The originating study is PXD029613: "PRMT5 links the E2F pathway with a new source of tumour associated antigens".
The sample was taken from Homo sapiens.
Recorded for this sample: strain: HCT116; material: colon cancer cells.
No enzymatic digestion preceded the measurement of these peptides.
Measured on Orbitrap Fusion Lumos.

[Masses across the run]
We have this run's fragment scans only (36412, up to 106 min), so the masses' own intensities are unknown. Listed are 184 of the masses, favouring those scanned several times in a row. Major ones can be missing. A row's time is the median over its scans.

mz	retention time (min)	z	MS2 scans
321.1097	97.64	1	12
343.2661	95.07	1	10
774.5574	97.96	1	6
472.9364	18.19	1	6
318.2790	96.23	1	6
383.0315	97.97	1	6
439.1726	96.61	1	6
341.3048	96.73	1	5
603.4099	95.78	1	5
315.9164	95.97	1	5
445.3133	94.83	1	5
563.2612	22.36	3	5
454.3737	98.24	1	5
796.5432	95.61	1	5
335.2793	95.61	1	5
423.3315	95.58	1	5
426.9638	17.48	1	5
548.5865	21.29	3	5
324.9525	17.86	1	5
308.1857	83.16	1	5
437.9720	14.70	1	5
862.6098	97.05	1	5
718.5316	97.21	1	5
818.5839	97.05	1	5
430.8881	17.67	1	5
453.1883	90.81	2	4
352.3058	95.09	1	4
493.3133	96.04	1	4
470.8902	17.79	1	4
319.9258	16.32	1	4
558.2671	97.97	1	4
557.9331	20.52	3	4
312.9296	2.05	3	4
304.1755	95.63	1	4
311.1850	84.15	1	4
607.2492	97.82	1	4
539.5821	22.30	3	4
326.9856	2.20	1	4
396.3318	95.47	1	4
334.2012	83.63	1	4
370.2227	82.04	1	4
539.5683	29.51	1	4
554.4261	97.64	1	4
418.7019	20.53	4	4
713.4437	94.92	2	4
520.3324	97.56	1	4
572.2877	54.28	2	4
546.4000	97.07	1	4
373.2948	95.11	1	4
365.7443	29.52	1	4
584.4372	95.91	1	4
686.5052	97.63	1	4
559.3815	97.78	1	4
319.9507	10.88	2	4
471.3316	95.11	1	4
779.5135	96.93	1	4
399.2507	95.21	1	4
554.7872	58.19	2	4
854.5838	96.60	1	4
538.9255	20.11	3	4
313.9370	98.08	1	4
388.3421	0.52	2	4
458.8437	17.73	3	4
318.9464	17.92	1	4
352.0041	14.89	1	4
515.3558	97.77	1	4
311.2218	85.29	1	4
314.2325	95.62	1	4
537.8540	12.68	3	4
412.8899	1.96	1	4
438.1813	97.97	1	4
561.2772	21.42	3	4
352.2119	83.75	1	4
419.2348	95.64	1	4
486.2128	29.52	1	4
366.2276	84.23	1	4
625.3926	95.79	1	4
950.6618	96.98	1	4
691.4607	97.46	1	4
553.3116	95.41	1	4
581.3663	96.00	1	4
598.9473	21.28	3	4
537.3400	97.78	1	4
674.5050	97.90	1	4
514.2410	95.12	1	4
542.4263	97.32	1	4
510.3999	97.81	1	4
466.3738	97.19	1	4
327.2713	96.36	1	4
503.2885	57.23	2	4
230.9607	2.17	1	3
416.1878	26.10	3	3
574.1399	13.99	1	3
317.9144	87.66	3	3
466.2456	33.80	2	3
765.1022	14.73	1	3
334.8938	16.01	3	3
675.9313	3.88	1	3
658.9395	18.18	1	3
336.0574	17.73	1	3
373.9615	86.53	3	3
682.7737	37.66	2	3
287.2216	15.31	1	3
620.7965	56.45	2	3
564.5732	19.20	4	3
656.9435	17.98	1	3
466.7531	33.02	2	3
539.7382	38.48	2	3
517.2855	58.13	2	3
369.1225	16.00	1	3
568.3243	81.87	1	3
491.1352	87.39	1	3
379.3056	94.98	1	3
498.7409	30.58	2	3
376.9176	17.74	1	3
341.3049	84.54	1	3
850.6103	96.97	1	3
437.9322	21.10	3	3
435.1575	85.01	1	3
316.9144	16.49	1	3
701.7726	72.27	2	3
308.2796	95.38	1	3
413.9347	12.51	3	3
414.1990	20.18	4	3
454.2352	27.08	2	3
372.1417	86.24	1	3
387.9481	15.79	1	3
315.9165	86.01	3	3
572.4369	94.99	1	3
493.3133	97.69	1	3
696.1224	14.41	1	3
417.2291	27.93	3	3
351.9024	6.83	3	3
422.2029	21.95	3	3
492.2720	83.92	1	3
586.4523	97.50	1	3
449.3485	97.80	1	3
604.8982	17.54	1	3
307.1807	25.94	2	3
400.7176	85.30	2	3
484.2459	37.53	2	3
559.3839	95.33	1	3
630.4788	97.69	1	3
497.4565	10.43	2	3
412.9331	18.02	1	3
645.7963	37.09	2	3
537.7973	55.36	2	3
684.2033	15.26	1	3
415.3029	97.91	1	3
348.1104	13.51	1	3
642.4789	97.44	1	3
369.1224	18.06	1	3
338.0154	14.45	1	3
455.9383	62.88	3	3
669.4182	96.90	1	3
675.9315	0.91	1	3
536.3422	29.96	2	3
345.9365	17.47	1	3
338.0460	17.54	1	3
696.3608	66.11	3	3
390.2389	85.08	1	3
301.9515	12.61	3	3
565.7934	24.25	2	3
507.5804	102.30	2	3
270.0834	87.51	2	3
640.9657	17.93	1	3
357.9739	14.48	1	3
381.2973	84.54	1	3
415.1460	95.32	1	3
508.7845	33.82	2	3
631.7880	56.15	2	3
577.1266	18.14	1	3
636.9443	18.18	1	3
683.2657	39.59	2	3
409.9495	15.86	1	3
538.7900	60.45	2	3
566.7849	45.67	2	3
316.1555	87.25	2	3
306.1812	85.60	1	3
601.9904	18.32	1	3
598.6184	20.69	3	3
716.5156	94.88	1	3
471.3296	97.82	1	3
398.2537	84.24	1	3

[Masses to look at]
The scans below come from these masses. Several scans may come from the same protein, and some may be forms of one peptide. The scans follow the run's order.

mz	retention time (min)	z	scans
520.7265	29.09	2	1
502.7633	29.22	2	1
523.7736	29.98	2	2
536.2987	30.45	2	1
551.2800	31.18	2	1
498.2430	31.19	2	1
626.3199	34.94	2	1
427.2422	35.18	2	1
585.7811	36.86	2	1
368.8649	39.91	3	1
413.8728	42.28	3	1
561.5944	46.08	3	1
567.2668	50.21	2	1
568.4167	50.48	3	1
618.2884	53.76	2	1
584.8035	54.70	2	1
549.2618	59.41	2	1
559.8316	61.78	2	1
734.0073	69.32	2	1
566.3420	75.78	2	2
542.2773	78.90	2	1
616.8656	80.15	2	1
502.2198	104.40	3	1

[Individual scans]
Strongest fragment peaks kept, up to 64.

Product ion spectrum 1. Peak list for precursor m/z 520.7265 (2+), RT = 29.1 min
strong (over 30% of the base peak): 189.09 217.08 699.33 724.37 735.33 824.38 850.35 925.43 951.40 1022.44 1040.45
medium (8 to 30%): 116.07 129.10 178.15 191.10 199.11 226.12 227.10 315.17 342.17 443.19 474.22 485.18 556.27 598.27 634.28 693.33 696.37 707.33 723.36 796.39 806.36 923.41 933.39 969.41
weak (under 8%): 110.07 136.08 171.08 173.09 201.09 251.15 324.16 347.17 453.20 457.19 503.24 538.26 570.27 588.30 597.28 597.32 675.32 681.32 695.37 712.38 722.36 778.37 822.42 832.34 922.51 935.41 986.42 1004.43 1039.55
Fragment assignments: 191.10 = y2, 443.19 = y4, 556.27 = y5, 693.33 = y6, 347.17 = y6++, 824.38 = y7, 217.08 = b2, 485.18 = b4, 598.27 = b5, 735.33 = b6, 850.35 = b7, 951.40 = b8, 173.09 = y2-H2O, 538.26 = y5-H2O, 675.32 = y6-H2O, 806.36 = y7-H2O, 935.41 = y8-H2O, 832.34 = b7-H2O, 933.39 = b8-H2O, 189.09 = a2, 457.19 = a4, 570.27 = a5, 707.33 = a6, 923.41 = a8, 1040.45 = p, 251.15 = int. HL, 503.24 = int. HLHD, 110.07 = immonium H
Candidates:
#1 SEMHLHDTA	99%
Source protein: Choline/ethanolaminephosphotransferase 1 (CEPT1, Q9Y6K0)
Looks chimeric with: KESEPQPEP (2+, m/z 520.75): 116.07 = y1, 342.17 = y3, 474.22 = b4, 699.33 = b6, 925.43 = b8

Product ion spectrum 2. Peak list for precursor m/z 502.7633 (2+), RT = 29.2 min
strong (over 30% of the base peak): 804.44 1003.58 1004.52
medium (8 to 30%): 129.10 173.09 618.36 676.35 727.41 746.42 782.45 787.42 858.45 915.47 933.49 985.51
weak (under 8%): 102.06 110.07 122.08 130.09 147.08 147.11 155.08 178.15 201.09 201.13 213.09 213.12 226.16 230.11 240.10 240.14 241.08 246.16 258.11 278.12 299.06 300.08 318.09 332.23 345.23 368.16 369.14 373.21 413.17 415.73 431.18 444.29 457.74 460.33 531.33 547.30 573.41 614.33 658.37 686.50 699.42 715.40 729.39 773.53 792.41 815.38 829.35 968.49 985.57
Fragment assignments: 147.08 = y1, 278.12 = y2, 547.30 = y4, 804.44 = y7, 933.49 = y8, 201.09 = b2, 614.33 = b6, 727.41 = b7, 858.45 = b8, 787.42 = y7-NH3, 915.47 = y8-H2O, 173.09 = a2, 699.42 = a7, 1004.52 = p, 102.06 = immonium E
Candidates:
#1 AESAVRLMQ	99%
Source protein: DnaJ homolog subfamily C member 11 (DNAJC11, Q9NVH1)

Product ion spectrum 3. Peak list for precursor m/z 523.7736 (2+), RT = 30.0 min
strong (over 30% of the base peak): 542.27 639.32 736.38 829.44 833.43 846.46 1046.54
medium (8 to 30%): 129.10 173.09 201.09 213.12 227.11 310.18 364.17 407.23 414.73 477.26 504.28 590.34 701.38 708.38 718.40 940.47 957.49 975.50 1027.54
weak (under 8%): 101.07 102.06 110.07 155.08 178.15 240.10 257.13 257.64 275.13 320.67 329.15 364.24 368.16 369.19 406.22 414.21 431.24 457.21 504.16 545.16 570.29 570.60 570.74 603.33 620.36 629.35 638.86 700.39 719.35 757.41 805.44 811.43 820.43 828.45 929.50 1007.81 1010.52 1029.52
Fragment assignments: 227.11 = y2, 364.17 = y3, 477.26 = y4, 590.34 = y5, 718.40 = y6, 846.46 = y7, 975.50 = y8, 201.09 = b2, 329.15 = b3, 457.21 = b4, 570.29 = b5, 820.43 = b7, 957.49 = b8, 701.38 = y6-NH3, 829.44 = y7-NH3, 940.47 = b8-NH3, 173.09 = a2, 929.50 = a8, 1046.54 = p, 364.24 = int. LLH, 101.07 = immonium Q, 102.06 = immonium E, 110.07 = immonium H
Candidates:
#1 AEQQLLHHA	99%
Source protein: Oxysterol-binding protein-related protein 1 (OSBPL1A, Q9BXW6)

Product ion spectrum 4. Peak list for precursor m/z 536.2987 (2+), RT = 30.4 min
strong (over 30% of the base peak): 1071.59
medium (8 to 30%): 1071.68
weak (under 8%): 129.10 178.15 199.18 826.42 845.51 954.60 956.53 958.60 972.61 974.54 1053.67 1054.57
Fragment assignments: 956.53 = b8, 826.42 = b7-NH3, 1071.59 = p
Candidates:
#1 REQSSRVLP	60%
Source protein: Codanin-1 (CDAN1, Q8IWY9), if the peptide is right

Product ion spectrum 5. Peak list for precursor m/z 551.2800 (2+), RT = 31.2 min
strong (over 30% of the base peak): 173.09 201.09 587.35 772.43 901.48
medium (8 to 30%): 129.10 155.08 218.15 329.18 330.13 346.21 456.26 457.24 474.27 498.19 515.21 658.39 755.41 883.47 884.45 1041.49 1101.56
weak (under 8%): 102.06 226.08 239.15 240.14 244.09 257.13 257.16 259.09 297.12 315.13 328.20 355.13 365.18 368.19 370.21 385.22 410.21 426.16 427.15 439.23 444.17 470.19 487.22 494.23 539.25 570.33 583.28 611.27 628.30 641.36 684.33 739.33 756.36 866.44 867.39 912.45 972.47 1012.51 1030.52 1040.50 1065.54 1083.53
Fragment assignments: 218.15 = y2, 346.21 = y3, 474.27 = y4, 587.35 = y5, 658.39 = y6, 772.43 = y7, 901.48 = y8, 1030.52 = y9, 201.09 = b2, 330.13 = b3, 444.17 = b4, 515.21 = b5, 628.30 = b6, 756.36 = b7, 1012.51 = b9, 328.20 = y3-H2O, 329.18 = y3-NH3, 456.26 = y4-H2O, 457.24 = y4-NH3, 570.33 = y5-NH3, 641.36 = y6-NH3, 755.41 = y7-NH3, 883.47 = y8-H2O, 884.45 = y8-NH3, 426.16 = b4-H2O, 427.15 = b4-NH3, 498.19 = b5-NH3, 611.27 = b6-NH3, 739.33 = b7-NH3, 867.39 = b8-NH3, 173.09 = a2, 487.22 = a5, 1101.56 = p, 226.08 = int. EN-H2O, 244.09 = int. EN, 257.13 = int. QQ, 257.16 = int. QK, 259.09 = int. EE, 297.12 = int. ENA-H2O, 315.13 = int. ENA, 370.21 = int. LQQ, 385.22 = int. QQK, 102.06 = immonium E
Candidates:
#1 AEENALQQKA	99%
Source protein: Desmoplakin (DSP, P15924)

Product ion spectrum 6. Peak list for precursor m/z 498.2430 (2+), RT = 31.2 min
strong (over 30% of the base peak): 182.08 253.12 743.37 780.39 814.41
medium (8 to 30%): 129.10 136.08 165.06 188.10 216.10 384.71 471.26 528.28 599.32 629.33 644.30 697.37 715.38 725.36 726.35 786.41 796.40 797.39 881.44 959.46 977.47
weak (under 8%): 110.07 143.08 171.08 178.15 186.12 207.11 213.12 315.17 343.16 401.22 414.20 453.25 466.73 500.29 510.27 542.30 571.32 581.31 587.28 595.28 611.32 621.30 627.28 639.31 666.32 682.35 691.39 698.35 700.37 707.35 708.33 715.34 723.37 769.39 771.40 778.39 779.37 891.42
Fragment assignments: 182.08 = y1, 253.12 = y2, 723.37 = y7, 780.39 = y8, 881.44 = y9, 216.10 = b2, 401.22 = b4, 587.28 = b6, 644.30 = b7, 743.37 = b8, 814.41 = b9, 627.28 = b7-NH3, 725.36 = b8-H2O, 726.35 = b8-NH3, 796.40 = b9-H2O, 797.39 = b9-NH3, 188.10 = a2, 715.38 = a8, 786.41 = a9, 186.12 = int. GK, 315.17 = int. KGE, 343.16 = int. GEGV, 136.08 = immonium Y
Candidates:
#1 NTGKGEGVAY	99%
Source protein: Myoferlin (MYOF, Q9NZM1) (or a close relative)

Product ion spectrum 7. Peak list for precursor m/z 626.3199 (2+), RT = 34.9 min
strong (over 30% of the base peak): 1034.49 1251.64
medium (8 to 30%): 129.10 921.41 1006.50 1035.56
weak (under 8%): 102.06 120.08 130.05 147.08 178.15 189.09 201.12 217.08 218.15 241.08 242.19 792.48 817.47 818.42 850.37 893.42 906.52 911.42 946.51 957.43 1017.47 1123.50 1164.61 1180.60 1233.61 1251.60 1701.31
Fragment assignments: 218.15 = y2, 792.48 = y7, 906.52 = y8, 1035.56 = y9, 1164.61 = y10, 217.08 = b2, 850.37 = b7, 921.41 = b8, 1034.49 = b9, 201.12 = y2-NH3, 1017.47 = b9-NH3, 189.09 = a2, 893.42 = a8, 1006.50 = a9, 1251.64 = p, 102.06 = immonium E
Candidates:
#1 SEENYRAAIKA	99%
Source protein: Outer dynein arm-docking complex subunit 2 (ODAD2, Q5T2S8)

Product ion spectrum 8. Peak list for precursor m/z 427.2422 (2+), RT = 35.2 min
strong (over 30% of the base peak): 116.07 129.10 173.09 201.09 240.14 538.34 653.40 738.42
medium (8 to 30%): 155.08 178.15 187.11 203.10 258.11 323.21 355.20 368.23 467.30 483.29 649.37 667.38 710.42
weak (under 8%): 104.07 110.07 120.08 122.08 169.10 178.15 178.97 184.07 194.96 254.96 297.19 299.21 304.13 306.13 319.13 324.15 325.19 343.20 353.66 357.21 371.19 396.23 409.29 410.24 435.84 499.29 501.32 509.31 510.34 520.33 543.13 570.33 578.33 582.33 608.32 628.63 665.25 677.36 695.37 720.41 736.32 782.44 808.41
Fragment assignments: 116.07 = y1, 187.11 = y2, 355.20 = y4, 483.29 = y5, 653.40 = y7, 782.44 = y8, 201.09 = b2, 258.11 = b3, 371.19 = b4, 499.29 = b5, 667.38 = b7, 738.42 = b8, 169.10 = y2-H2O, 240.14 = y3-H2O, 578.33 = b6-H2O, 649.37 = b7-H2O, 325.19 = b7-H2O++, 720.41 = b8-H2O, 173.09 = a2, 343.20 = a4, 710.42 = a8, 297.19 = int. KPA, 299.21 = int. GLK, 368.23 = int. KPAA
Candidates:
#1 AEGLKPAAP	99%
Source protein: B-cell lymphoma 6 protein (BCL6, P41182)

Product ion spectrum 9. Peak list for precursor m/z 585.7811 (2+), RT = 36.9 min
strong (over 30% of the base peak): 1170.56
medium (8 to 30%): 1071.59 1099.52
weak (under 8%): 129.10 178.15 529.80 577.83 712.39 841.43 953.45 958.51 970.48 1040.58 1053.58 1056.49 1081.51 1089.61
Fragment assignments: 712.39 = y5, 841.43 = y6, 970.48 = y7, 1099.52 = y8, 1081.51 = b8, 953.45 = y7-NH3, 1170.56 = p
Candidates:
#1 AEEERYFRA	90%
Source protein: ATPase inhibitor, mitochondrial (ATP5IF1, Q9UII2)

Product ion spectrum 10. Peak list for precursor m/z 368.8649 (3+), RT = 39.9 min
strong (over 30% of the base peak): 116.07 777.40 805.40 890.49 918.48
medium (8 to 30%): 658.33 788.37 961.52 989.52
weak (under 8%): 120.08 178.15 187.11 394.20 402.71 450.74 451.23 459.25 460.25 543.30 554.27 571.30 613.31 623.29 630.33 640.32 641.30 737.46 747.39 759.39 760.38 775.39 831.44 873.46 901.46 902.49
Fragment assignments: 116.07 = y1, 187.11 = y2, 571.30 = b4, 658.33 = b5, 805.40 = b6, 918.48 = b7, 989.52 = b8, 554.27 = b4-NH3, 640.32 = b5-H2O, 641.30 = b5-NH3, 788.37 = b6-NH3, 394.20 = b6-H2O++, 901.46 = b7-NH3, 450.74 = b7-H2O++, 451.23 = b7-NH3++, 543.30 = a4, 630.33 = a5, 777.40 = a6, 890.49 = a7, 961.52 = a8, 120.08 = immonium F
Candidates:
#1 RERESFLAP	99%
Source protein: Desmoglein-2 (DSG2, Q14126)

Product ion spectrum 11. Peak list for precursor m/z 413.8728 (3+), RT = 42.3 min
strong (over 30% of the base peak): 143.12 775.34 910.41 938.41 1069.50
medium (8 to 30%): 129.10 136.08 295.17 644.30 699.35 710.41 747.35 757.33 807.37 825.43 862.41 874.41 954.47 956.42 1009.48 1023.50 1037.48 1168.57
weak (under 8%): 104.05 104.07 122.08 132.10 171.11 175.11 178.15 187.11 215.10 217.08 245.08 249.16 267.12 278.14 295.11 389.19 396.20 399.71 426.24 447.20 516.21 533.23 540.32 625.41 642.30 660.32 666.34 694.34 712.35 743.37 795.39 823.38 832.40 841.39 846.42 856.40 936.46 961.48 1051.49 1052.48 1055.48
Fragment assignments: 132.10 = y1, 295.17 = y2, 710.41 = y5, 825.43 = y6, 954.47 = y7, 1069.50 = y8, 1168.57 = y9, 171.11 = b2, 936.46 = y7-H2O, 1051.49 = y8-H2O, 1052.48 = y8-NH3, 143.12 = a2, 187.11 = int. VD-CO, 215.10 = int. VD, 217.08 = int. DE-CO, 245.08 = int. DE, 267.12 = int. MY-CO, 295.11 = int. MY, 516.21 = int. DEDR, 104.05 = immonium M, 136.08 = immonium Y
Candidates:
#1 AVDEDRKMYL	99%
Source protein: Cullin-2 (CUL2, Q13617)

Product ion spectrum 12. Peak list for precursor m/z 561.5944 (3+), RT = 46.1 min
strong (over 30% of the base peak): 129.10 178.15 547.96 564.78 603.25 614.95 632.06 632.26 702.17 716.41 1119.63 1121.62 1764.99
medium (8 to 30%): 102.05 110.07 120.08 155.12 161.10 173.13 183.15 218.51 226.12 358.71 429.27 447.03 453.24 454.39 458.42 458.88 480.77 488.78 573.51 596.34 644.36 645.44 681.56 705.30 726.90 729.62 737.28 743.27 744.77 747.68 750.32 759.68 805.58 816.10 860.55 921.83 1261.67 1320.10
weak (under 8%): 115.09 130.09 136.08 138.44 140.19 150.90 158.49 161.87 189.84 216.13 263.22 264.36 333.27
Fragment assignments: no assignments
Candidates: no reliable match

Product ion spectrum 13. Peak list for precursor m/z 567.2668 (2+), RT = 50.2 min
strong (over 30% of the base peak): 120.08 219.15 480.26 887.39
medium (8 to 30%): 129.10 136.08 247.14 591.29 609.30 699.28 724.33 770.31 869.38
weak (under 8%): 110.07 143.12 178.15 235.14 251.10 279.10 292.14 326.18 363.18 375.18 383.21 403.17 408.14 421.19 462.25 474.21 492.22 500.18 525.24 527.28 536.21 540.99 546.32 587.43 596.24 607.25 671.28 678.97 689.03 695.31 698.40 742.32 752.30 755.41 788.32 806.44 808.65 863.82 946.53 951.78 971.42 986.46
Fragment assignments: 326.18 = y3, 383.21 = y4, 480.26 = y5, 609.30 = y6, 724.33 = y7, 887.39 = y8, 986.46 = y9, 247.14 = b2, 525.24 = b4, 591.29 = y6-H2O, 869.38 = y8-H2O, 219.15 = a2, 251.10 = int. YD-CO, 279.10 = int. YD, 292.14 = int. PGH, 363.18 = int. PGHA, 408.14 = int. YDE, 421.19 = int. EPGH, 110.07 = immonium H, 120.08 = immonium F, 136.08 = immonium Y
Candidates:
#1 FVYDEPGHAV	99%
Source protein: Myoferlin (MYOF, Q9NZM1)

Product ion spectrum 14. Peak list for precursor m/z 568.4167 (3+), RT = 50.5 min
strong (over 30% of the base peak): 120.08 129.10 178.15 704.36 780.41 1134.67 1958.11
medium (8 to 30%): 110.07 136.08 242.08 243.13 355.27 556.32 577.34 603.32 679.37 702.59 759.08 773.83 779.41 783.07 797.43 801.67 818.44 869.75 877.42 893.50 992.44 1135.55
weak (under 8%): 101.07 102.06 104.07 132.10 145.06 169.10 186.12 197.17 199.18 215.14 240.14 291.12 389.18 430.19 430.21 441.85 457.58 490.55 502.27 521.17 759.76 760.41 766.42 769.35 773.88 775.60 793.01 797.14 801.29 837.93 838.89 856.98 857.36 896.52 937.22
Fragment assignments: no assignments
Candidates: unassigned

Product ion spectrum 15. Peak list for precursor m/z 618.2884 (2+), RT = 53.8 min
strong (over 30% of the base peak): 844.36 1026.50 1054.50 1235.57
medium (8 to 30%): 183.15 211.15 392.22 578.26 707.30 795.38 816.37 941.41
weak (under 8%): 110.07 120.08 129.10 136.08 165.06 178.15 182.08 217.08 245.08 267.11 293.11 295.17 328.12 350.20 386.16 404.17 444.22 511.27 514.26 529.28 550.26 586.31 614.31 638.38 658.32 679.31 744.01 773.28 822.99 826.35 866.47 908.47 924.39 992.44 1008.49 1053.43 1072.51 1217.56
Fragment assignments: 182.08 = y1, 295.17 = y2, 392.22 = y3, 529.28 = y4, 658.32 = y5, 795.38 = y6, 908.47 = y7, 328.12 = b3, 578.26 = b5, 707.30 = b6, 844.36 = b7, 941.41 = b8, 1054.50 = b9, 511.27 = y4-H2O, 826.35 = b7-H2O, 924.39 = b8-NH3, 550.26 = a5, 679.31 = a6, 816.37 = a7, 1026.50 = a9, 1235.57 = p, 183.15 = int. PL-CO, 211.15 = int. PL, 217.08 = int. TD, 267.11 = int. HE, 386.16 = int. HEH-H2O, 404.17 = int. HEH, 110.07 = immonium H, 136.08 = immonium Y
Candidates:
#1 [-17.0265]-QTDLHEHPLY	99%
Source protein: 28S rRNA (cytosine-C(5))-methyltransferase (NSUN5, Q96P11) (or a close relative)

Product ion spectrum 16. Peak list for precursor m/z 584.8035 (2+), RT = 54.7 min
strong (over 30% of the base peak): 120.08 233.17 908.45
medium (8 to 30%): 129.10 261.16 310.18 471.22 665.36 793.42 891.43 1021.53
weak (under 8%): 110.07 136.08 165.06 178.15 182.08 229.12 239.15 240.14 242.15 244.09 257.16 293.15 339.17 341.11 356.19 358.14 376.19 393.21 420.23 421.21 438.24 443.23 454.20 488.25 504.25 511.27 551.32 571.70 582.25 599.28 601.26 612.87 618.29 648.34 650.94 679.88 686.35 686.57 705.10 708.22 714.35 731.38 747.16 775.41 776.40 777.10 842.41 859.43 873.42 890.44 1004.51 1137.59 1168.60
Fragment assignments: 182.08 = y1, 310.18 = y2, 438.24 = y3, 551.32 = y4, 665.36 = y5, 793.42 = y6, 908.45 = y7, 1021.53 = y8, 511.27 = y8++, 261.16 = b2, 376.19 = b3, 504.25 = b4, 618.29 = b5, 731.38 = b6, 859.43 = b7, 293.15 = y2-NH3, 420.23 = y3-H2O, 421.21 = y3-NH3, 648.34 = y5-NH3, 776.40 = y6-NH3, 890.44 = y7-H2O, 891.43 = y7-NH3, 1004.51 = y8-NH3, 601.26 = b5-NH3, 714.35 = b6-NH3, 842.41 = b7-NH3, 233.17 = a2, 1168.60 = p, 229.12 = int. LD, 242.15 = int. LQ, 244.09 = int. DQ, 257.16 = int. QK, 356.19 = int. QNL, 358.14 = int. DQN, 471.22 = int. LDQN, 120.08 = immonium F, 136.08 = immonium Y
Candidates:
#1 FLDQNLQKY	99%
Source protein: Desmoplakin (DSP, P15924)

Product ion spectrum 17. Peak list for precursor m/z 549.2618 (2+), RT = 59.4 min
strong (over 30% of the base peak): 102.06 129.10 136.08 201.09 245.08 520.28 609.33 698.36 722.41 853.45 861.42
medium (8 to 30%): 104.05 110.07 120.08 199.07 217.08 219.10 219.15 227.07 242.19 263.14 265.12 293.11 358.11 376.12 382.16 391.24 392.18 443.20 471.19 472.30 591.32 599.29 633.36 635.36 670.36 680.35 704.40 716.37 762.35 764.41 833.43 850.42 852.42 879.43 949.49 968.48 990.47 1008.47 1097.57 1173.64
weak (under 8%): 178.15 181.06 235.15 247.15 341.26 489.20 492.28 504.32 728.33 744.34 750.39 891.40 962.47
Fragment assignments: 219.10 = y2, 382.16 = y3, 609.33 = y5, 722.41 = y6, 853.45 = y7, 968.48 = y8, 245.08 = b2, 376.12 = b3, 489.20 = b4, 716.37 = b6, 879.43 = b7, 1008.47 = b8, 201.09 = y2-H2O, 591.32 = y5-H2O, 704.40 = y6-H2O, 227.07 = b2-H2O, 358.11 = b3-H2O, 471.19 = b4-H2O, 599.29 = b5-H2O, 698.36 = b6-H2O, 861.42 = b7-H2O, 990.47 = b8-H2O, 102.06 = a1, 217.08 = a2, 235.15 = int. VY-CO, 242.19 = int. LK, 263.14 = int. VY, 265.12 = int. YE-CO, 293.11 = int. YE, 341.26 = int. LKV, 391.24 = int. KVY, 392.18 = int. VYE, 472.30 = int. MLKV, 504.32 = int. LKVY, 520.28 = int. KVYE, 104.05 = immonium M, 136.08 = immonium Y
Candidates:
#1 EDMLKVYEA	99%
Source protein: Desmoplakin (DSP, P15924)

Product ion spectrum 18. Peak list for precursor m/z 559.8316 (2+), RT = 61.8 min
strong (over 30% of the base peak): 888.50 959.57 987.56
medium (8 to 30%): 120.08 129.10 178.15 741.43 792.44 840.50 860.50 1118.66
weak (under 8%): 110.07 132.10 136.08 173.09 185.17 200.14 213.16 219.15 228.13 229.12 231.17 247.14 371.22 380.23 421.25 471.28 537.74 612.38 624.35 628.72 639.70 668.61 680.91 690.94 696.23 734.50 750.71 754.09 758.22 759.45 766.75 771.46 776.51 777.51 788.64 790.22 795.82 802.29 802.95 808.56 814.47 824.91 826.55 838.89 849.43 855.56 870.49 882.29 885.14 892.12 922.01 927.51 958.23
Fragment assignments: 132.10 = y1, 231.17 = y2, 612.38 = b5, 741.43 = b6, 371.22 = b6++, 888.50 = b7, 987.56 = b8, 213.16 = y2-H2O, 870.49 = b7-H2O, 860.50 = a7, 959.57 = a8, 1118.66 = p, 219.15 = int. FV-CO, 229.12 = int. LD, 247.14 = int. FV, 120.08 = immonium F
Candidates:
#1 KRLDVEFVL	95%
Source protein: Cytochrome b5 reductase 4 (CYB5R4, Q7L1T6)

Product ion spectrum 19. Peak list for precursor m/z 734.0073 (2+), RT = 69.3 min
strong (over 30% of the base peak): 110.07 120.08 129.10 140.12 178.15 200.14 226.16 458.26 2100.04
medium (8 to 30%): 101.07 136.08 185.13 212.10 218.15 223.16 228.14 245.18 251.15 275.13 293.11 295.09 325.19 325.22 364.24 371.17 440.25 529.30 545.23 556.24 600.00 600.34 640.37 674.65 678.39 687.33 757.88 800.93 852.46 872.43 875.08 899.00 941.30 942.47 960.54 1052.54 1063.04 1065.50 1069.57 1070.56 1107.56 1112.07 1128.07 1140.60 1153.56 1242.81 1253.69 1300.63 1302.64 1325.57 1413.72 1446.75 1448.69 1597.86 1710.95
Fragment assignments: no assignments
Candidates: none found

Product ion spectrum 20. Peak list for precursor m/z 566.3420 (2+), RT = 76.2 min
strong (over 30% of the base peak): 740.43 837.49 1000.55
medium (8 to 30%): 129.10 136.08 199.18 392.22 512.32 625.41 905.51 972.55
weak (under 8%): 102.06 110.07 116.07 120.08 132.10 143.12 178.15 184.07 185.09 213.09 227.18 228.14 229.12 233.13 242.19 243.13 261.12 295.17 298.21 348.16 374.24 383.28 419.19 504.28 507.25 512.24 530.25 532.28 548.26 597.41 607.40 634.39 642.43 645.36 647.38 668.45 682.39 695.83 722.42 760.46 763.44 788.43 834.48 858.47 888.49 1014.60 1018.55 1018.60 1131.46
Fragment assignments: 374.24 = y3, 634.39 = y5, 763.44 = y6, 834.48 = y7, 905.51 = y8, 1018.60 = y9, 227.18 = b2, 298.21 = b3, 645.36 = b6, 1014.60 = b9, 228.14 = y2-H2O, 229.12 = y2-NH3, 888.49 = y8-NH3, 740.43 = b7-H2O, 199.18 = a2, 242.19 = int. LK, 348.16 = int. AEF, 419.19 = int. AAEF, 102.06 = immonium E, 120.08 = immonium F
Candidates:
#1 LLAAEFLKQV	99%
Source protein: T-complex protein 1 subunit eta (CCT7, Q99832)

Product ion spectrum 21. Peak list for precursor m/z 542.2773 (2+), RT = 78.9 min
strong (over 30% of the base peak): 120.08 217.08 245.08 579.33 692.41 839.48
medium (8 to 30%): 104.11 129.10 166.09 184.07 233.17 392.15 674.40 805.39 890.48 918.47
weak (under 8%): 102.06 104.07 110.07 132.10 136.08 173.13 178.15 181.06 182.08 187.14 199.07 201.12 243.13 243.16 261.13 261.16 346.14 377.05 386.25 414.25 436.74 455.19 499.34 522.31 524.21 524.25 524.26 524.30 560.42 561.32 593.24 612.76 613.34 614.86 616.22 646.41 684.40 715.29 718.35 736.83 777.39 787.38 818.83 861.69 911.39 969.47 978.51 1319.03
Fragment assignments: 166.09 = y1, 522.31 = y4, 579.33 = y5, 692.41 = y6, 839.48 = y7, 245.08 = b2, 392.15 = b3, 718.35 = b6, 805.39 = b7, 918.47 = b8, 261.16 = y2-H2O, 561.32 = y5-H2O, 674.40 = y6-H2O, 787.38 = b7-H2O, 217.08 = a2, 777.39 = a7, 890.48 = a8, 173.13 = int. SI-CO, 201.12 = int. SI, 414.25 = int. LGRS, 102.06 = immonium E, 120.08 = immonium F
Candidates:
#1 DEFLGRSIF	99%
Source protein: Myoferlin (MYOF, Q9NZM1)

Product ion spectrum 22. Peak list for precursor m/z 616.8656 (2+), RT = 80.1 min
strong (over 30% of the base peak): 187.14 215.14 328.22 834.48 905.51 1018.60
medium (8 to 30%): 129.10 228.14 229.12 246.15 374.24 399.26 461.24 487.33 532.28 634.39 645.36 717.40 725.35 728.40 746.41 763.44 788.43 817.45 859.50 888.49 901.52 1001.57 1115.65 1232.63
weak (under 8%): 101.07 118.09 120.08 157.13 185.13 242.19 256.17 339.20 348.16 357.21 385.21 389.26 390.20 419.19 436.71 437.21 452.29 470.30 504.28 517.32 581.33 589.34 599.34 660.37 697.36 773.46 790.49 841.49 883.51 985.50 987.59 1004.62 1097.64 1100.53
Against scan 20, this peptide measures about 101.05 Da heavier. The peaks in common include scan 20's y3, y5, y6, y7, y8 and y9. Shifted by that mass: scan 20's b2 to 328.22 (b3 here), b3 to 399.26 (b4 here), b6 to 746.41 (b7 here), b9 to 1115.65 (b10 here).
Fragment assignments: 118.09 = y1, 246.15 = y2, 374.24 = y3, 487.33 = y4, 634.39 = y5, 763.44 = y6, 834.48 = y7, 905.51 = y8, 1018.60 = y9, 215.14 = b2, 328.22 = b3, 399.26 = b4, 470.30 = b5, 599.34 = b6, 746.41 = b7, 859.50 = b8, 987.59 = b9, 1115.65 = b10, 228.14 = y2-H2O, 229.12 = y2-NH3, 357.21 = y3-NH3, 817.45 = y7-NH3, 888.49 = y8-NH3, 1001.57 = y9-NH3, 452.29 = b5-H2O, 581.33 = b6-H2O, 728.40 = b7-H2O, 841.49 = b8-H2O, 1097.64 = b10-H2O, 187.14 = a2, 157.13 = int. LA-CO, 185.13 = int. LA, 242.19 = int. LK, 256.17 = int. LAA, 348.16 = int. AEF, 385.21 = int. LAAE, 389.26 = int. FLK, 390.20 = int. EFL, 419.19 = int. AAEF, 461.24 = int. AEFL, 517.32 = int. FLKQ, 101.07 = immonium Q, 120.08 = immonium F
Candidates:
#1 TLLAAEFLKQV	99%
Source protein: T-complex protein 1 subunit eta (CCT7, Q99832)

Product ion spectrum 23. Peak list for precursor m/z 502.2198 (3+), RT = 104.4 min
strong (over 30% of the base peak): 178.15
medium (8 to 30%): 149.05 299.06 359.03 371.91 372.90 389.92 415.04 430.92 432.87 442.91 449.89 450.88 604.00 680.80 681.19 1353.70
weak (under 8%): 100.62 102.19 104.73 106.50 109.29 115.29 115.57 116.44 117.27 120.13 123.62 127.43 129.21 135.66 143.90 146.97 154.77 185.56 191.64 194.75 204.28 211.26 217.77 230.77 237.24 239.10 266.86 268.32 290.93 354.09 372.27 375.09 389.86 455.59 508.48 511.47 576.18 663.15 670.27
Fragment assignments: no assignments
Candidates: unidentified

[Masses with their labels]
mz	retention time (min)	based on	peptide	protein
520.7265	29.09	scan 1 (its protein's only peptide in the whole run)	SEMHLHDTA	CEPT1 (rests on one peptide)
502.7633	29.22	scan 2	AESAVRLMQ	DNAJC11
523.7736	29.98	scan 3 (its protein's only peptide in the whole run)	AEQQLLHHA	OSBPL1A (rests on one peptide)
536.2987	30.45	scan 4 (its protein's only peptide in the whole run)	REQSSRVLP (uncertain)	CDAN1, if the peptide is right (rests on one peptide)
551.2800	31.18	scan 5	AEENALQQKA	DSP
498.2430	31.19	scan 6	NTGKGEGVAY	MYOF (or a close relative)
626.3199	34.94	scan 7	SEENYRAAIKA	ODAD2
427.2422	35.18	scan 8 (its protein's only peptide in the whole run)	AEGLKPAAP	BCL6 (rests on one peptide)
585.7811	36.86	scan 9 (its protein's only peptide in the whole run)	AEEERYFRA	ATP5IF1 (rests on one peptide)
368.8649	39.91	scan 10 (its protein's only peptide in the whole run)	RERESFLAP	DSG2 (rests on one peptide)
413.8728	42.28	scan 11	AVDEDRKMYL	CUL2
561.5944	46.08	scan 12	not assigned	-
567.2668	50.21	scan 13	FVYDEPGHAV	MYOF
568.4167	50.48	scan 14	not assigned	-
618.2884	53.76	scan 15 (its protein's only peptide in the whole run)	[-17.0265]-QTDLHEHPLY	NSUN5 (or a close relative) (rests on one peptide)
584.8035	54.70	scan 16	FLDQNLQKY	DSP
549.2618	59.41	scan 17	EDMLKVYEA	DSP
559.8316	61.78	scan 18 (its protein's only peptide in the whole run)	KRLDVEFVL	CYB5R4 (rests on one peptide)
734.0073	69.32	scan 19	not assigned	-
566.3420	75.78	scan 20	LLAAEFLKQV	CCT7
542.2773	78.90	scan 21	DEFLGRSIF	MYOF
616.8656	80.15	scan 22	TLLAAEFLKQV	CCT7
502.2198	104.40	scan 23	not assigned	-

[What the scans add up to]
- Scans 5, 16 and 17: 3 peptides of Desmoplakin (DSP, P15924). These scans cover residues 781-789, 1057-1065 and 1270-1279 of its 2871 residues.
- Scans 6, 13 and 21: 3 peptides of Myoferlin (MYOF, Q9NZM1). These scans cover residues 286-295, 524-533 and 1224-1232 of its 2061 residues. 1 of the peptides could also come from a close relative.
- Scans 20 and 22: 2 peptides of T-complex protein 1 subunit eta (CCT7, Q99832). These scans cover residues 98-108 of its 543 residues.